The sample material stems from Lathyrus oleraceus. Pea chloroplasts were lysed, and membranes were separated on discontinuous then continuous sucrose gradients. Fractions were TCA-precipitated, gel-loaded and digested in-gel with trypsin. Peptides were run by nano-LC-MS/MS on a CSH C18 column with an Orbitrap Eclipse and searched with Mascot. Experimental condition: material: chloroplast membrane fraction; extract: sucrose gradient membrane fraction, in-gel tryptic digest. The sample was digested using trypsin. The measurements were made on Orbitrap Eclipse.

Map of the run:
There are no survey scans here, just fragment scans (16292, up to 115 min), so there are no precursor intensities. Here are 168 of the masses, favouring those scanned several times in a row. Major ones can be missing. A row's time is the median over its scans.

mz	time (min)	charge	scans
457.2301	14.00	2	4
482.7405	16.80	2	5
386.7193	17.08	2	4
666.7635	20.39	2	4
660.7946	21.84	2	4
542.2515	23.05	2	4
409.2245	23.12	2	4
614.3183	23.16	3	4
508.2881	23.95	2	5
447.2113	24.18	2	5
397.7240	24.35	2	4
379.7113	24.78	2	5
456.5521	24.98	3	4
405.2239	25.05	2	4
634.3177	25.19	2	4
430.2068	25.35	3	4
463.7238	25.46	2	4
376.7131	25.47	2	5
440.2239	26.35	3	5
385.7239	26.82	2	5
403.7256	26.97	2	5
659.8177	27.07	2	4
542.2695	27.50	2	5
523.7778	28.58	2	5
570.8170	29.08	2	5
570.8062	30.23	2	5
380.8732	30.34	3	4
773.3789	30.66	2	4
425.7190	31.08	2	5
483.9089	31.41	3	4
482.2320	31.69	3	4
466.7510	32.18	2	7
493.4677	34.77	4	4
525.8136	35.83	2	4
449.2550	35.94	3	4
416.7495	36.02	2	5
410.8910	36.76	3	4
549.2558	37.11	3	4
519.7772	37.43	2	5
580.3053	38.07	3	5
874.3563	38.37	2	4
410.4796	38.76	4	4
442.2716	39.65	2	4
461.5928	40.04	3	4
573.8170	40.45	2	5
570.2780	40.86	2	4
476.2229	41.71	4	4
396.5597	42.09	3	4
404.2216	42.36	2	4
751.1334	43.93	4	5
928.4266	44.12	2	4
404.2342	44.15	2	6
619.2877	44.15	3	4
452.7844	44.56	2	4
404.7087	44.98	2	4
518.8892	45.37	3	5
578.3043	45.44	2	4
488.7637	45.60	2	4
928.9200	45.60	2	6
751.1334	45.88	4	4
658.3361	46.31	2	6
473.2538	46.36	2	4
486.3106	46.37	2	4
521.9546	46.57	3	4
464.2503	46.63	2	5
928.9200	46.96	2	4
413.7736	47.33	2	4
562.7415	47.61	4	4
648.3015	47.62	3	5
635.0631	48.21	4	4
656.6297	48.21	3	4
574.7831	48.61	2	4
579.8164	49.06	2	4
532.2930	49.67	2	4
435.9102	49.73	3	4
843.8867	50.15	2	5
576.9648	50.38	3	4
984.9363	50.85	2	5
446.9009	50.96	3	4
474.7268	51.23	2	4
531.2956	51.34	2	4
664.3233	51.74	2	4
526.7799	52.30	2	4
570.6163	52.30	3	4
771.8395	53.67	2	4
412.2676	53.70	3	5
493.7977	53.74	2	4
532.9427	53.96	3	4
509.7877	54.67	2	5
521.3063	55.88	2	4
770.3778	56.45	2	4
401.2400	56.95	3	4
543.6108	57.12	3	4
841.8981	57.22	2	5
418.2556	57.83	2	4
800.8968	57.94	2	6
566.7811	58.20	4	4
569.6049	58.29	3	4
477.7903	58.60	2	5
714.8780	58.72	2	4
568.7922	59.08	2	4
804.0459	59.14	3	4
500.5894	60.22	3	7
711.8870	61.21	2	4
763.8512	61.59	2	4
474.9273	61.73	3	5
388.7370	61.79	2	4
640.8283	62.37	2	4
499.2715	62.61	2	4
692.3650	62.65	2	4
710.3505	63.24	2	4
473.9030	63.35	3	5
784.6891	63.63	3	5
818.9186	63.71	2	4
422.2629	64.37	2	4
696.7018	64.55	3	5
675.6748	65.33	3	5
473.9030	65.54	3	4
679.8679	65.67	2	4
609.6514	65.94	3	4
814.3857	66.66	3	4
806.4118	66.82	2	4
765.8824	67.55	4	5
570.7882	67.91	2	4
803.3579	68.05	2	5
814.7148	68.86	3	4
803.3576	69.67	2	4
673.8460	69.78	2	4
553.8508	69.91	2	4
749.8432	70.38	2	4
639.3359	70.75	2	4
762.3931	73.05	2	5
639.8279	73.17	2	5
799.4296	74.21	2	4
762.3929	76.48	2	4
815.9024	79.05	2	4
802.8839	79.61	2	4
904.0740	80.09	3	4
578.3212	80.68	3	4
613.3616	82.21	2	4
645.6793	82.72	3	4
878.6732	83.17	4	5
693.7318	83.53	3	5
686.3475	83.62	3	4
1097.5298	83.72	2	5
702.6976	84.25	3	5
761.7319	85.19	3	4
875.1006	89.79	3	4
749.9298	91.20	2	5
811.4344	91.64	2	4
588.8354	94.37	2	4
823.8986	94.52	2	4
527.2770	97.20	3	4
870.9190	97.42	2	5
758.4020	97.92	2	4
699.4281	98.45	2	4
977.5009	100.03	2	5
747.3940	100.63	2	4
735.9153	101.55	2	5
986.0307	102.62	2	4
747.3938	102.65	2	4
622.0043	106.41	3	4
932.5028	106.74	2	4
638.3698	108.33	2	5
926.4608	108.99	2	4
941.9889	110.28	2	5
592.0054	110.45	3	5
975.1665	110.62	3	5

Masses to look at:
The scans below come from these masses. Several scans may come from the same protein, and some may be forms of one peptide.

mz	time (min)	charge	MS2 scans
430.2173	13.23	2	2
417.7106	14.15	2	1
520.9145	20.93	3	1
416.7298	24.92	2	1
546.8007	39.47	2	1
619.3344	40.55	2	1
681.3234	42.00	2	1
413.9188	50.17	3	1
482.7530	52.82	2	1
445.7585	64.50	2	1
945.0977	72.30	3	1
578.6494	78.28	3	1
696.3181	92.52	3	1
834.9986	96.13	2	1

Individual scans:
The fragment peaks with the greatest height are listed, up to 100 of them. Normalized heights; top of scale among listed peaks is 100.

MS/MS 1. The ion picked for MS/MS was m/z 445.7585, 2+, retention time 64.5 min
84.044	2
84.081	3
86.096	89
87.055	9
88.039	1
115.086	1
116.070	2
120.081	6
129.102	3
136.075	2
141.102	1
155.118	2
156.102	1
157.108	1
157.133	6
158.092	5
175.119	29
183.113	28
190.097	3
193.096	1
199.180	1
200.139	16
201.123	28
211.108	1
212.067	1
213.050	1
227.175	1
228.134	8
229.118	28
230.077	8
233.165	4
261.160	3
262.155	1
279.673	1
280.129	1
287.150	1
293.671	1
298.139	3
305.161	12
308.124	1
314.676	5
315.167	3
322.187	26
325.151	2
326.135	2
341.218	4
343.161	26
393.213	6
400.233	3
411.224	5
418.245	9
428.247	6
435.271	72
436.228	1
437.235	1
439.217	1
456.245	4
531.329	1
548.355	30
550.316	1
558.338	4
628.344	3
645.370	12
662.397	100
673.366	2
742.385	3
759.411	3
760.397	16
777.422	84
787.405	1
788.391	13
Ions assigned:
175.119	y(1)
322.187	y(2)
435.271	y(3)
548.355	y(4)
662.397	y(5)
777.422	y(6)
229.118	b(2)
343.161	b(3)
456.245	b(4)
157.108	y(1)-H2O
158.092	y(1)-NH3
305.161	y(2)-NH3
418.245	y(3)-NH3
531.329	y(4)-NH3
645.370	y(5)-NH3
759.411	y(6)-H2O
760.397	y(6)-NH3
211.108	b(2)-H2O
325.151	b(3)-H2O
326.135	b(3)-NH3
439.217	b(4)-NH3
201.123	a(2)
315.167	a(3)
428.247	a(4)
199.180	int IL-CO
200.139	int NI-CO
227.175	int IL
228.134	int NI
230.077	int DN
233.165	int LF-CO
261.160	int LF
341.218	int NIL
86.096	imm(L/I)
87.055	imm(N)
88.039	imm(D)
120.081	imm(F)
Call: LDNILFR
Posterior probability: 0.99
Protein: Small ribosomal subunit protein uS4c (rps4, D5MAG9)

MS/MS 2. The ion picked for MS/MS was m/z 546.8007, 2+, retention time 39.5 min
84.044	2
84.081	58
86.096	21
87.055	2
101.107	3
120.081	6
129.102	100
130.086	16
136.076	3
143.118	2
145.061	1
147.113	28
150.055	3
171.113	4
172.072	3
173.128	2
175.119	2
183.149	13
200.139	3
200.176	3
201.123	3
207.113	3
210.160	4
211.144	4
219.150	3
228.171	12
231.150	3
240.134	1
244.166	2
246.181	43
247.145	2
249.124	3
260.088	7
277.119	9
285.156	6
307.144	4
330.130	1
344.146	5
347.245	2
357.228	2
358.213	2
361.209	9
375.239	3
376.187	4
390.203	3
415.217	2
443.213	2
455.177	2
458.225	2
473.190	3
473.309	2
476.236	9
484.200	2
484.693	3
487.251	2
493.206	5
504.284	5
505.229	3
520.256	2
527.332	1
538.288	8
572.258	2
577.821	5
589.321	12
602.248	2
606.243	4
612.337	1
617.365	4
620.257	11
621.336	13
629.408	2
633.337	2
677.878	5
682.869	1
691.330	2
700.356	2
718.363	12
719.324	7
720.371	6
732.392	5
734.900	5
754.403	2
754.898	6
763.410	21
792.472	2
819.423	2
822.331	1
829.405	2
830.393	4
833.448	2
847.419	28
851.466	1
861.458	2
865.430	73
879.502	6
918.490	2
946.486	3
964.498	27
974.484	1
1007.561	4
Ions assigned:
147.113	y(1)
246.181	y(2)
361.209	y(3)
476.236	y(4)
589.321	y(5)
718.363	y(6)
865.430	y(7)
964.498	y(8)
228.171	b(2)
375.239	b(3)
504.284	b(4)
617.365	b(5)
732.392	b(6)
847.419	b(7)
946.486	b(8)
129.102	y(1)-H2O
130.086	y(1)-NH3
458.225	y(4)-H2O
700.356	y(6)-H2O
210.160	b(2)-H2O
211.144	b(2)-NH3
357.228	b(3)-H2O
358.213	b(3)-NH3
487.251	b(4)-NH3
829.405	b(7)-H2O
830.393	b(7)-NH3
101.107	a(1)
200.176	a(2)
347.245	a(3)
819.423	a(7)
918.490	a(8)
538.288	p-NH3^2
219.150	int VF-CO
247.145	int VF
249.124	int FE-CO
277.119	int FE
330.130	int DDV
344.146	int IDD
376.187	int VFE
390.203	int FEI
443.213	int IDDV
473.190	int EIDD
505.229	int FEID
84.044	imm(E-H2O)
84.081	imm(K-NH3)
86.096	imm(L/I)
120.081	imm(F)
Call: KVFEIDDVK
Posterior probability: 0.99
Protein: Omega-6 fatty acid desaturase (KIW84_040250, A0A9D4X867)
Another precursor seems to contribute: IGNLSFQSYRPTKK/3 at m/z 546.97, with b(2) 171.113, b(3) 285.156, y(4) 473.309, y(5) 629.408, y(6) 792.472, y(7) 879.502, y(8) 1007.561

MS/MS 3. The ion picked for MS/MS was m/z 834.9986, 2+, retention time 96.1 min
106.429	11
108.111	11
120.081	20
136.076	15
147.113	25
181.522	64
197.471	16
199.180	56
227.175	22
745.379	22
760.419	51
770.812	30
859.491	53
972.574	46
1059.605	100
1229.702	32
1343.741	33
Ions assigned:
147.113	y(1)
760.419	y(7)
859.491	y(8)
972.574	y(9)
1059.605	y(10)
1229.702	y(12)
1343.741	y(13)
227.175	b(2)
199.180	a(2)
Call: LLVNGLSLVSDQGLIK
Posterior probability: 0.99
Protein: phytol kinase (KIW84_064728, A0A9D4WB25)

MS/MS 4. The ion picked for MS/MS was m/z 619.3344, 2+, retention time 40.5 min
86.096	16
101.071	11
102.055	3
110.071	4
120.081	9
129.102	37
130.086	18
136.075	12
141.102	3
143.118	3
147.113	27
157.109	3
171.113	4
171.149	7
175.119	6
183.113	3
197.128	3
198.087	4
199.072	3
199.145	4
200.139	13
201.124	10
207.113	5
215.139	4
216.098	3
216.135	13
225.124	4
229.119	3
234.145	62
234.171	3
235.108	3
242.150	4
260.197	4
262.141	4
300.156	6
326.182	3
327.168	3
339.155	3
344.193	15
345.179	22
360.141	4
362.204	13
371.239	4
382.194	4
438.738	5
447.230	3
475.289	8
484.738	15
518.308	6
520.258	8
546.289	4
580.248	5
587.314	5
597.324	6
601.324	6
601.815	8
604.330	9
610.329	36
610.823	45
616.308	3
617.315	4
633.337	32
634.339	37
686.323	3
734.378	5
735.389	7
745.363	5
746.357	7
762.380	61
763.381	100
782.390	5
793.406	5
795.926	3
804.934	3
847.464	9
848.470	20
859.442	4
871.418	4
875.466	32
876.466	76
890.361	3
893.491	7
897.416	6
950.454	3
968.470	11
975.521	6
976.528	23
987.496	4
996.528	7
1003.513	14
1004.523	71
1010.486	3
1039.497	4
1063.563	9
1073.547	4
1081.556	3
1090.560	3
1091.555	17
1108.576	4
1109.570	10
Ions assigned:
147.113	y(1)
234.145	y(2)
362.204	y(3)
475.289	y(4)
604.330	y(5)
371.239	b(3)
518.308	b(4)
633.337	b(5)
762.380	b(6)
875.466	b(7)
1003.513	b(8)
1090.560	b(9)
129.102	y(1)-H2O
130.086	y(1)-NH3
216.135	y(2)-H2O
344.193	y(3)-H2O
345.179	y(3)-NH3
950.454	y(8)-NH3
616.308	b(5)-NH3
847.464	a(7)
975.521	a(8)
86.096	imm(L/I)
101.071	imm(Q)
102.055	imm(E)
120.081	imm(F)
617.315	b(5)-NH3 isotope
634.339	b(5) isotope
763.381	b(6) isotope
848.470	a(7) isotope
876.466	b(7) isotope
976.528	a(8) isotope
1004.523	b(8) isotope
1091.555	b(9) isotope
Call: RLTFDEIQSK as its M+1 isotope
Posterior probability: 0.90
Protein: Oxygen-evolving enhancer protein 1, chloroplastic (PSBO, P14226)

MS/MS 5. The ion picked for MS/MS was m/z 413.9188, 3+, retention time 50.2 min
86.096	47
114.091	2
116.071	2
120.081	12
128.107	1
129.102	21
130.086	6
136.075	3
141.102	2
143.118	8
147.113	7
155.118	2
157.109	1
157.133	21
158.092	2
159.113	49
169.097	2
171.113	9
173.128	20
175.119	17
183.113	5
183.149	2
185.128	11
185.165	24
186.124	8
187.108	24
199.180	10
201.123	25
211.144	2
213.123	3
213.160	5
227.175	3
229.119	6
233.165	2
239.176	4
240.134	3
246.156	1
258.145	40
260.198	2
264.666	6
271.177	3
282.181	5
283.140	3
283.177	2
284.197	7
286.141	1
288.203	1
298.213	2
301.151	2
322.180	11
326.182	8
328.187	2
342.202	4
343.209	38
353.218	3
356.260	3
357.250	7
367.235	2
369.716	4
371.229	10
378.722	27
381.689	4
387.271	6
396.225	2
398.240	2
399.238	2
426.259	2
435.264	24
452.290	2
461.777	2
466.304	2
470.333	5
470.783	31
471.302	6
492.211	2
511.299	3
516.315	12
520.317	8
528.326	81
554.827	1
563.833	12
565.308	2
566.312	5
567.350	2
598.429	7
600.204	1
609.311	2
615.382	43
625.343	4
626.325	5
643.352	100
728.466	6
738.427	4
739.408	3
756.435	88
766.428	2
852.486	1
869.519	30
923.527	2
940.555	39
Ions assigned:
175.119	y(1)
246.156	y(2)
343.209	y(3)
471.302	y(4)
528.326	y(5)
264.666	y(5)^2
643.352	y(6)
322.180	y(6)^2
756.435	y(7)
378.722	y(7)^2
869.519	y(8)
435.264	y(8)^2
940.555	y(9)
470.783	y(9)^2
520.317	y(10)^2
563.833	y(11)^2
201.123	b(2)
371.229	b(4)
157.109	y(1)-H2O
158.092	y(1)-NH3
326.182	y(3)-NH3
511.299	y(5)-NH3
625.343	y(6)-H2O
626.325	y(6)-NH3
738.427	y(7)-H2O
739.408	y(7)-NH3
369.716	y(7)-H2O^2
852.486	y(8)-NH3
426.259	y(8)-H2O^2
923.527	y(9)-NH3
461.777	y(9)-H2O^2
554.827	y(11)-H2O^2
183.113	b(2)-H2O
282.181	b(3)-H2O
353.218	b(4)-H2O
466.304	b(5)-H2O
173.128	a(2)
141.102	int PA-CO
143.118	int VA-CO
157.133	int AL-CO
159.113	int SV-CO
169.097	int PA
171.113	int VA
185.128	int AL
186.124	int GK
187.108	int SV
199.180	int LL-CO
227.175	int LL
229.119	int LD
240.134	int SVA-H2O
258.145	int SVA
283.177	int GKP
284.197	int VAL
286.141	int LDG
298.213	int ALL
301.151	int DGK
342.202	int LLD
86.096	imm(L/I)
Call: ISVALLDGKPAR
Posterior probability: 0.99
Protein: Obg-like ATPase 1 (KIW84_044067, A0A9D5ASJ5)
Another precursor seems to contribute: VIVEVLR/2 at m/z 414.27, with b(2) 213.160, y(2) 288.203, y(3) 387.271, y(4) 516.315, y(5) 615.382, y(6) 728.466

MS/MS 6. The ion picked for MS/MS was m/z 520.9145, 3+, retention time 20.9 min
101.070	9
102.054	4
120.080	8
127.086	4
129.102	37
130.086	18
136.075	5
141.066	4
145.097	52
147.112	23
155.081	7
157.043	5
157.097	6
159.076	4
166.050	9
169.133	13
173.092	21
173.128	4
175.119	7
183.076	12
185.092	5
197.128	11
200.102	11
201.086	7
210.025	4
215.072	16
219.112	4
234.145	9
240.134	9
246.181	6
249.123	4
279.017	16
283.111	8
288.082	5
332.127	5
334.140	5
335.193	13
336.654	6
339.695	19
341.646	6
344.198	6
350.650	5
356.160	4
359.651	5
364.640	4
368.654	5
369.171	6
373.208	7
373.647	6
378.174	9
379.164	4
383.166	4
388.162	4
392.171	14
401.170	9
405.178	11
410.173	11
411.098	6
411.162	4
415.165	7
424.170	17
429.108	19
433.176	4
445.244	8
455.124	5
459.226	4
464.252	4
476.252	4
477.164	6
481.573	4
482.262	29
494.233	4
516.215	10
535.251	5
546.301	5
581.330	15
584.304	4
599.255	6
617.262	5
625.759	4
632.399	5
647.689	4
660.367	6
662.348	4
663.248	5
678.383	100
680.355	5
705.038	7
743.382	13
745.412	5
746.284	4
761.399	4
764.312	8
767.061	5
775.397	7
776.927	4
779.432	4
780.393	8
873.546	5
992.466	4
Ions assigned:
147.112	y(1)
234.145	y(2)
335.193	y(3)
482.262	y(4)
581.330	y(5)
678.383	y(6)
339.695	y(6)^2
779.432	y(7)
405.178	b(3)
129.102	y(1)-H2O
130.086	y(1)-NH3
464.252	y(4)-H2O
660.367	y(6)-H2O
240.134	b(2)-H2O
516.215	b(4)-H2O
617.262	b(5)-CH4SO
663.248	b(5)-H2O
332.127	b(5)-H2O^2
433.176	b(7)-H2O^2
102.054	a(1)
344.198	int PVF
445.244	int TPVF
120.080	imm(F)
Call: EKM(ox)EM(ox)TTPVFTSK
Posterior probability: 0.99
Protein: Heme-binding-like protein At3g10130, chloroplastic (KIW84_031328, A0A9D4XRL3)

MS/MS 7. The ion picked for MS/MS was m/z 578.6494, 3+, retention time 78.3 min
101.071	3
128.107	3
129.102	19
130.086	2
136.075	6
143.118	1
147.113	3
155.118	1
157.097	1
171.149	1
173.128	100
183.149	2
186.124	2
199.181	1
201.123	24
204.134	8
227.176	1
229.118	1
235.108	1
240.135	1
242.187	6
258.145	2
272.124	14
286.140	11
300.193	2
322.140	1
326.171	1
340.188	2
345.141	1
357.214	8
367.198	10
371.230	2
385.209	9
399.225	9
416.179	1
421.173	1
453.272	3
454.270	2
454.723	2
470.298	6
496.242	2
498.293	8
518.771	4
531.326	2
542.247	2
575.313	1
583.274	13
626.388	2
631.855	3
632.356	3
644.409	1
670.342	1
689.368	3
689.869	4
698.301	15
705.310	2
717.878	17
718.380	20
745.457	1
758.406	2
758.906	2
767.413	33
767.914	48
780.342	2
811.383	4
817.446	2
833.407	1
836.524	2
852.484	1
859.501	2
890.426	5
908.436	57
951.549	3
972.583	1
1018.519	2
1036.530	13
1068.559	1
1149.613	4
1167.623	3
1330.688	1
Ions assigned: nothing assigned
Call: none found

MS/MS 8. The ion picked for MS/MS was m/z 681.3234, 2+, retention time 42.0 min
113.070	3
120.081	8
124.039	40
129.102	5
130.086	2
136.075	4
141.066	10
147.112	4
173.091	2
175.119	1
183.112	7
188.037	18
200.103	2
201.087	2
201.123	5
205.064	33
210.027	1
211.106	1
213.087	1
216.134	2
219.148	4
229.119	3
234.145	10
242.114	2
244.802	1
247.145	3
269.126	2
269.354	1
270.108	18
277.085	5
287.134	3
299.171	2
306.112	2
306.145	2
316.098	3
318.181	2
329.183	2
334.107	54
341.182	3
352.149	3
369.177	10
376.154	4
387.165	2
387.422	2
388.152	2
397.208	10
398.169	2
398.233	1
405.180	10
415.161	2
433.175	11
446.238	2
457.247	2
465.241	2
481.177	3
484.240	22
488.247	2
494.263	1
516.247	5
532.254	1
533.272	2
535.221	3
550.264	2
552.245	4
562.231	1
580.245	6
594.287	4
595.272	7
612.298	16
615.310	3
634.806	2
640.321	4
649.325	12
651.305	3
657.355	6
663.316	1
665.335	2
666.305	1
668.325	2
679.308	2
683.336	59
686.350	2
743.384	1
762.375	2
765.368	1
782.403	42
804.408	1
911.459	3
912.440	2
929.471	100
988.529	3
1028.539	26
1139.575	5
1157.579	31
Ions assigned:
147.112	y(1)
234.145	y(2)
397.208	y(3)
484.240	y(4)
612.298	y(5)
683.336	y(6)
782.403	y(7)
929.471	y(8)
465.241	y(8)^2
1028.539	y(9)
1157.579	y(10)
205.064	b(2)
334.107	b(3)
433.175	b(4)
580.245	b(5)
679.308	b(6)
129.102	y(1)-H2O
130.086	y(1)-NH3
216.134	y(2)-H2O
594.287	y(5)-H2O
595.272	y(5)-NH3
666.305	y(6)-NH3
911.459	y(8)-H2O
912.440	y(8)-NH3
1139.575	y(10)-H2O
141.066	b(2)-CH4SO
270.108	b(3)-CH4SO
316.098	b(3)-H2O
369.177	b(4)-CH4SO
415.161	b(4)-H2O
516.247	b(5)-CH4SO
562.231	b(5)-H2O
615.310	b(6)-CH4SO
686.350	b(7)-CH4SO
306.112	a(3)
405.180	a(4)
552.245	a(5)
649.325	p-CH4SO^2
200.103	int AQ
201.123	int EV-CO
211.106	int EV-H2O
219.148	int VF-CO
229.119	int EV
247.145	int VF
269.126	int AQS-H2O
277.085	int M(ox)E
287.134	int AQS
299.171	int VAQ
318.181	int FVA
376.154	int M(ox)EV
446.238	int FVAQ
120.081	imm(F)
136.075	imm(Y)
Call: GM(ox)EVFVAQSYSK
Posterior probability: 0.99
Protein: Aspartate aminotransferase (KIW84_060753, A0A9D4W2A0)

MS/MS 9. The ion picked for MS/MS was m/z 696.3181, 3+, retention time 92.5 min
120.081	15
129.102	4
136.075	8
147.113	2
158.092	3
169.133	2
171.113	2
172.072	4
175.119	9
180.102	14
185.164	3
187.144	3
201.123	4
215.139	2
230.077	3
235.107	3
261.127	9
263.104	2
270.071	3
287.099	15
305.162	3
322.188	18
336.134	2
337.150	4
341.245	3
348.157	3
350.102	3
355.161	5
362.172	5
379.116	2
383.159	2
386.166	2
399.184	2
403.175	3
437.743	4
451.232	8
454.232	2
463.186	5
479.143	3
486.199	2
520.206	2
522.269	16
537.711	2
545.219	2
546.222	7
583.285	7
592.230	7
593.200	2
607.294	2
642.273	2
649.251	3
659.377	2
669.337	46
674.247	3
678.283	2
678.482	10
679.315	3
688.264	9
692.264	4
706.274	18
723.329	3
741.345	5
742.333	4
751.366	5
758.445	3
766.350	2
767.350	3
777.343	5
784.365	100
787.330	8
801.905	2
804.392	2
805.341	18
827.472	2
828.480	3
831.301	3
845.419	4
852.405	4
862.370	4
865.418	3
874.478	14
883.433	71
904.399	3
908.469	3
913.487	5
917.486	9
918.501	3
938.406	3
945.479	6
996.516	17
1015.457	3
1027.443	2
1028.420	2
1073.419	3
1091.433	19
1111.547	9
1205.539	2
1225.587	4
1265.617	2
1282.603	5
Ions assigned:
175.119	y(1)
322.188	y(2)
451.232	y(3)
522.269	y(4)
669.337	y(5)
784.365	y(6)
883.433	y(7)
996.516	y(8)
1111.547	y(9)
1225.587	y(10)
1282.603	y(11)
261.127	b(2)
348.157	b(3)
463.186	b(4)
592.230	b(5)
649.251	b(6)
706.274	b(7)
805.341	b(8)
862.370	b(9)
1091.433	b(11)
158.092	y(1)-NH3
305.162	y(2)-NH3
766.350	y(6)-H2O
865.418	y(7)-H2O
642.273	b(7)-CH4SO
688.264	b(7)-H2O
741.345	b(8)-CH4SO
787.330	b(8)-H2O
1073.419	b(11)-H2O
777.343	a(8)
172.072	int GN
230.077	int ND
235.107	int DF-CO
263.104	int DF
287.099	int GND
350.102	int M(ox)SD
362.172	int VDF
386.166	int VGND
479.143	int M(ox)SDE
120.081	imm(F)
Call: IM(ox)SDEGGVGNDLVDFAEFR
Posterior probability: 0.99
Protein: Proteasome subunit alpha type-3 (KIW84_011480, A0A9D5BF16)

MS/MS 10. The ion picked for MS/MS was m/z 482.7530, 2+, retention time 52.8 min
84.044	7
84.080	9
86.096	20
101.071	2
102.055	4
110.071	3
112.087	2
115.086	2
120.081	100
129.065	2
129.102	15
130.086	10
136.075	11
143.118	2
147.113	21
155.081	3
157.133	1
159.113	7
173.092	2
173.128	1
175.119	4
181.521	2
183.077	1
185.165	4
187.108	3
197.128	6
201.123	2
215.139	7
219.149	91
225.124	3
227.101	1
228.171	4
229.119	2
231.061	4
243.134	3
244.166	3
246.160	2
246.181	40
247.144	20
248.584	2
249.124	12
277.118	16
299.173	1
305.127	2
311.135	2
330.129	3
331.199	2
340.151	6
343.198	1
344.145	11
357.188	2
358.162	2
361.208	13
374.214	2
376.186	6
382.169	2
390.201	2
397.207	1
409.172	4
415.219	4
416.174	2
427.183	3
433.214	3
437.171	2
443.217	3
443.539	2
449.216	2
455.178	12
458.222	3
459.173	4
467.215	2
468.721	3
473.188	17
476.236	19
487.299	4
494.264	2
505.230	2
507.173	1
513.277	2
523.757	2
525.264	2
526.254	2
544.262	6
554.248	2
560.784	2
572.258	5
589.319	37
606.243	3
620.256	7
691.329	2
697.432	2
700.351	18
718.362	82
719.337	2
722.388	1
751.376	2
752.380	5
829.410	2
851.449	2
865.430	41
Compared with scan 2, the neutral mass is about 128.10 Da lighter. Shared peaks include that scan's y(1), y(2), y(3), y(4), y(5), y(6) and y(7). Moved by the same mass: that scan's b(3) to 247.144 (b(2) here), b(4) to 376.186 (b(3) here).
Ions assigned:
147.113	y(1)
246.181	y(2)
361.208	y(3)
476.236	y(4)
589.319	y(5)
718.362	y(6)
865.430	y(7)
433.214	y(7)^2
247.144	b(2)
376.186	b(3)
129.102	y(1)-H2O
130.086	y(1)-NH3
228.171	y(2)-H2O
343.198	y(3)-H2O
458.222	y(4)-H2O
700.351	y(6)-H2O
219.149	a(2)
201.123	int ID-CO
215.139	int EI-CO
225.124	int EI-H2O
229.119	int ID
231.061	int DD
243.134	int EI
249.124	int FE-CO
277.118	int FE
330.129	int DDV
340.151	int EID-H2O
344.145	int IDD
358.162	int EID
390.201	int FEI
443.217	int IDDV
473.188	int EIDD
505.230	int FEID
84.044	imm(E-H2O)
84.080	imm(K-NH3)
86.096	imm(L/I)
102.055	imm(E)
120.081	imm(F)
Call: VFEIDDVK
Posterior probability: 0.99
Protein: Omega-6 fatty acid desaturase (KIW84_040250, A0A9D4X867)

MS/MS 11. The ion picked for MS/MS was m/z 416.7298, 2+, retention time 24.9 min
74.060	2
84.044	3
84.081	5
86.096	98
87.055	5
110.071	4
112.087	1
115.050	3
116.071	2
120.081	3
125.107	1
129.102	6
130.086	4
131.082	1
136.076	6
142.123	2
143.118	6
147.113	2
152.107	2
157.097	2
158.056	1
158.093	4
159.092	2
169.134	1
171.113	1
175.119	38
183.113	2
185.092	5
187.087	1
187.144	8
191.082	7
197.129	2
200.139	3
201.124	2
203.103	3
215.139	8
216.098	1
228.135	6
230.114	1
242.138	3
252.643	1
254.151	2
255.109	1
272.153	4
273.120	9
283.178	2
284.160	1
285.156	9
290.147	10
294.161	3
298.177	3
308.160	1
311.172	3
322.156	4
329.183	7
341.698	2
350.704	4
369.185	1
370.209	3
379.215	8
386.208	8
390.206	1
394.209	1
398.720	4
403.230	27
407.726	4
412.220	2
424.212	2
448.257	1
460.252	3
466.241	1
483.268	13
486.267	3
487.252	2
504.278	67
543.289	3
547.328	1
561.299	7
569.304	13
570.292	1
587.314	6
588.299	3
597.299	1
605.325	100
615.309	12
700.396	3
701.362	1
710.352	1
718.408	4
Ions assigned:
175.119	y(1)
290.147	y(2)
403.230	y(3)
504.278	y(4)
252.643	y(4)^2
605.325	y(5)
718.408	y(6)
115.050	b(2)
228.135	b(3)
329.183	b(4)
158.093	y(1)-NH3
273.120	y(2)-NH3
386.208	y(3)-NH3
486.267	y(4)-H2O
487.252	y(4)-NH3
587.314	y(5)-H2O
588.299	y(5)-NH3
294.161	y(5)-H2O^2
700.396	y(6)-H2O
350.704	y(6)-H2O^2
379.215	y(7)-H2O^2
311.172	b(4)-H2O
412.220	b(5)-H2O
87.055	a(2)
200.139	a(3)
407.726	p-H2O^2
143.118	int GL-CO
171.113	int GL
185.092	int TT-H2O
187.144	int LT-CO
197.129	int LT-H2O
203.103	int TT
215.139	int LT
74.060	imm(T)
86.096	imm(L/I)
112.087	imm(R-NH3)
Call: GGLTTLDR
Posterior probability: 0.99
Protein: Omega-3 fatty acid desaturase (KIW84_076713, A0A9D4VX86)

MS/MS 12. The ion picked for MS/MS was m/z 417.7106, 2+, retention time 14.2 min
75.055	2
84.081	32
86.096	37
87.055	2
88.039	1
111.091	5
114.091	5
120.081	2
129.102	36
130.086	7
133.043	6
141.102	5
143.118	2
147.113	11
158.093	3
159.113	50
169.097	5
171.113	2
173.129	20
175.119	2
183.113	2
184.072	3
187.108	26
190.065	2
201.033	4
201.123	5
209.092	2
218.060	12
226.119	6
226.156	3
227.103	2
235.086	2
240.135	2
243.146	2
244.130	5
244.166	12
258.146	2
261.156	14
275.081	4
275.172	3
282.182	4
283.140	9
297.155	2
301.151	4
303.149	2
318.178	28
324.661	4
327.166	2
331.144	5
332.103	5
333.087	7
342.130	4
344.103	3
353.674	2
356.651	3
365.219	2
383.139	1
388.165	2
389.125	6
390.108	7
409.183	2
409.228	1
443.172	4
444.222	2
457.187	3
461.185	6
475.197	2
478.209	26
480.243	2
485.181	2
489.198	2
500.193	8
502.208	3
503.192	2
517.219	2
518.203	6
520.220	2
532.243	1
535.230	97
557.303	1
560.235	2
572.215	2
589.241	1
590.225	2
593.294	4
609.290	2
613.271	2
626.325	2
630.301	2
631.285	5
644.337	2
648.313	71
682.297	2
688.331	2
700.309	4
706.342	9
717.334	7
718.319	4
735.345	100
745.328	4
Ions assigned:
147.113	y(1)
261.156	y(2)
318.178	y(3)
478.209	y(4)
535.230	y(5)
648.313	y(6)
324.661	y(6)^2
735.345	y(7)
187.108	b(2)
129.102	y(1)-H2O
130.086	y(1)-NH3
243.146	y(2)-H2O
244.130	y(2)-NH3
301.151	y(3)-NH3
461.185	y(4)-NH3
518.203	y(5)-NH3
631.285	y(6)-NH3
717.334	y(7)-H2O
718.319	y(7)-NH3
169.097	b(2)-H2O
282.182	b(3)-H2O
159.113	a(2)
143.118	int LG-CO
171.113	int LG
173.129	int SL-CO
183.113	int SL-H2O
190.065	int GC(cam)-CO
201.123	int SL
218.060	int GC(cam)
240.135	int SLG-H2O
258.146	int SLG
275.081	int GC(cam)G
331.144	int LGC(cam)
332.103	int C(cam)GN
388.165	int LGC(cam)G
389.125	int GC(cam)GN
84.081	imm(K-NH3)
86.096	imm(L/I)
87.055	imm(N)
133.043	imm(C(cam))
Call: VSLGC(cam)GNK
Posterior probability: 0.99
Protein: Thylakoid lumenal protein TL20.3, chloroplastic (KIW84_025236, A0A9D4YLC0)

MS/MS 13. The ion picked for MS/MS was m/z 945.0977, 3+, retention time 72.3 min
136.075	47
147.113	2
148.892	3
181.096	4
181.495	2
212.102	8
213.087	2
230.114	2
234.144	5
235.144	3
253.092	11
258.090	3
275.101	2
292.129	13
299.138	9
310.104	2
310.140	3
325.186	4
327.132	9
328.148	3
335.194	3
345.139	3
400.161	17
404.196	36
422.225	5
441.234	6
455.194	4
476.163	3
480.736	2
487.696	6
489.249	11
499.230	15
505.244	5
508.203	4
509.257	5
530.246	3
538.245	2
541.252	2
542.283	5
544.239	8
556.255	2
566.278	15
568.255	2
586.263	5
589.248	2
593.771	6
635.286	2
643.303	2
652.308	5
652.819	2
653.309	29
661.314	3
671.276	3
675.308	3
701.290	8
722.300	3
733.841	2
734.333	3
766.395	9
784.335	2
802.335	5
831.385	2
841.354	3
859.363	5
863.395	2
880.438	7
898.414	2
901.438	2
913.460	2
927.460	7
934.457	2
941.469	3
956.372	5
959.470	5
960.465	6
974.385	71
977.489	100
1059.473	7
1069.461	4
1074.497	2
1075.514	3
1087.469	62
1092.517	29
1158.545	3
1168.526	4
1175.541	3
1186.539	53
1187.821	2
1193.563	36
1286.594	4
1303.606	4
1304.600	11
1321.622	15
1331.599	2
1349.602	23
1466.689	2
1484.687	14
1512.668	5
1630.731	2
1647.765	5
Ions assigned:
147.113	y(1)
234.144	y(2)
335.194	y(3)
422.225	y(4)
509.257	y(5)
566.278	y(6)
653.309	y(7)
766.395	y(8)
880.438	y(9)
977.489	y(10)
489.249	y(10)^2
1092.517	y(11)
1193.563	y(12)
1321.622	y(13)
661.314	y(13)^2
1484.687	y(14)
253.092	b(2)
400.161	b(3)
499.230	b(4)
586.263	b(5)
701.290	b(6)
802.335	b(7)
859.363	b(8)
974.385	b(9)
487.696	b(9)^2
1087.469	b(10)
544.239	b(10)^2
1186.539	b(11)
593.771	b(11)^2
1349.602	b(12)
675.308	b(12)^2
1512.668	b(13)
960.465	y(10)-NH3
480.736	y(10)-NH3^2
1074.497	y(11)-H2O
538.245	y(11)-NH3^2
1303.606	y(13)-H2O
1304.600	y(13)-NH3
652.308	y(13)-H2O^2
1466.689	y(14)-H2O
733.841	y(14)-H2O^2
734.333	y(14)-NH3^2
1630.731	y(15)-NH3
568.255	b(5)-H2O
841.354	b(8)-H2O
956.372	b(9)-H2O
1069.461	b(10)-H2O
1168.526	b(11)-H2O
1331.599	b(12)-H2O
1059.473	a(10)
1158.545	a(11)
212.102	int PN
213.087	int DP
230.114	int QT
292.129	int YQ
299.138	int YY-CO
325.186	int PNL
327.132	int YY
345.139	int QTD
455.194	int YYQ
508.203	int YQTD
136.075	imm(Y)
Call: DHFVSDTGDIVYYQTDPNLSGSSTSK
Posterior probability: 0.98
Protein: Omega-3 fatty acid desaturase (KIW84_076713, A0A9D4VX86)

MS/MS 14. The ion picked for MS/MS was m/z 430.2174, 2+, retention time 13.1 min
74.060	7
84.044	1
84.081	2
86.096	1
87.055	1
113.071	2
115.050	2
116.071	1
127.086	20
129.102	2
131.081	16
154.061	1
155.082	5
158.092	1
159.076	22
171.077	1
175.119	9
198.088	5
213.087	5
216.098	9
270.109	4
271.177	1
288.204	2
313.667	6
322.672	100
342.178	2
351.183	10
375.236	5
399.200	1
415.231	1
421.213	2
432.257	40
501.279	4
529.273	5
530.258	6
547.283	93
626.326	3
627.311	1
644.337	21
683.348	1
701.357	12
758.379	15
Ions assigned:
432.257	y(3)
547.283	y(4)
644.337	y(5)
322.672	y(5)^2
216.098	b(2)
129.102	y(1)-H2O
415.231	y(3)-NH3
529.273	y(4)-H2O
530.258	y(4)-NH3
626.326	y(5)-H2O
627.311	y(5)-NH3
313.667	y(5)-H2O^2
198.088	b(2)-H2O
87.055	a(1)
421.213	p-H2O^2
213.087	int PD
74.060	imm(T)
84.081	imm(K-NH3)
Call: NTPDVWK
Posterior probability: 0.75
Protein: Stromal processing peptidase, chloroplastic (SPP, Q40983), if the peptide is right

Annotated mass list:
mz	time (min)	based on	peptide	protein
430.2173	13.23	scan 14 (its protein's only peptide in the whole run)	NTPDVWK (uncertain)	SPP, if the peptide is right (rests on one peptide)
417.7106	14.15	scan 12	VSLGC(cam)GNK	Thylakoid lumenal protein TL20.3, chloroplastic (A0A9D4YLC0)
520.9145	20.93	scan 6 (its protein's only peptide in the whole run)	EKM(ox)EM(ox)TTPVFTSK	Heme-binding-like protein At3g10130, chloroplastic (A0A9D4XRL3) (rests on one peptide)
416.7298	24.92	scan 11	GGLTTLDR	Omega-3 fatty acid desaturase (A0A9D4VX86)
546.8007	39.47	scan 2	KVFEIDDVK	Omega-6 fatty acid desaturase (A0A9D4X867)
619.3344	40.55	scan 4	RLTFDEIQSK as its M+1 isotope	PSBO
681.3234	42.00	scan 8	GM(ox)EVFVAQSYSK	Aspartate aminotransferase (A0A9D4W2A0)
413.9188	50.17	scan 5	ISVALLDGKPAR	Obg-like ATPase 1 (A0A9D5ASJ5)
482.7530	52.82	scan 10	VFEIDDVK	Omega-6 fatty acid desaturase (A0A9D4X867)
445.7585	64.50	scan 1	LDNILFR	rps4
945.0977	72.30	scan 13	DHFVSDTGDIVYYQTDPNLSGSSTSK	Omega-3 fatty acid desaturase (A0A9D4VX86)
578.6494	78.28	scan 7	unknown	-
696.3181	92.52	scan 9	IM(ox)SDEGGVGNDLVDFAEFR	Proteasome subunit alpha type-3 (A0A9D5BF16)
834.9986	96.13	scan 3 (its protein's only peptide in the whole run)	LLVNGLSLVSDQGLIK	phytol kinase (A0A9D4WB25) (rests on one peptide)

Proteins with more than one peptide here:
- Scans 2 and 10: 2 peptides of Omega-6 fatty acid desaturase (KIW84_040250, A0A9D4X867). These scans cover residues 215-223 of its 545 residues.
- Scans 11 and 13: 2 peptides of Omega-3 fatty acid desaturase (KIW84_076713, A0A9D4VX86). These scans cover residues 338-345 and 413-438 of its 438 residues.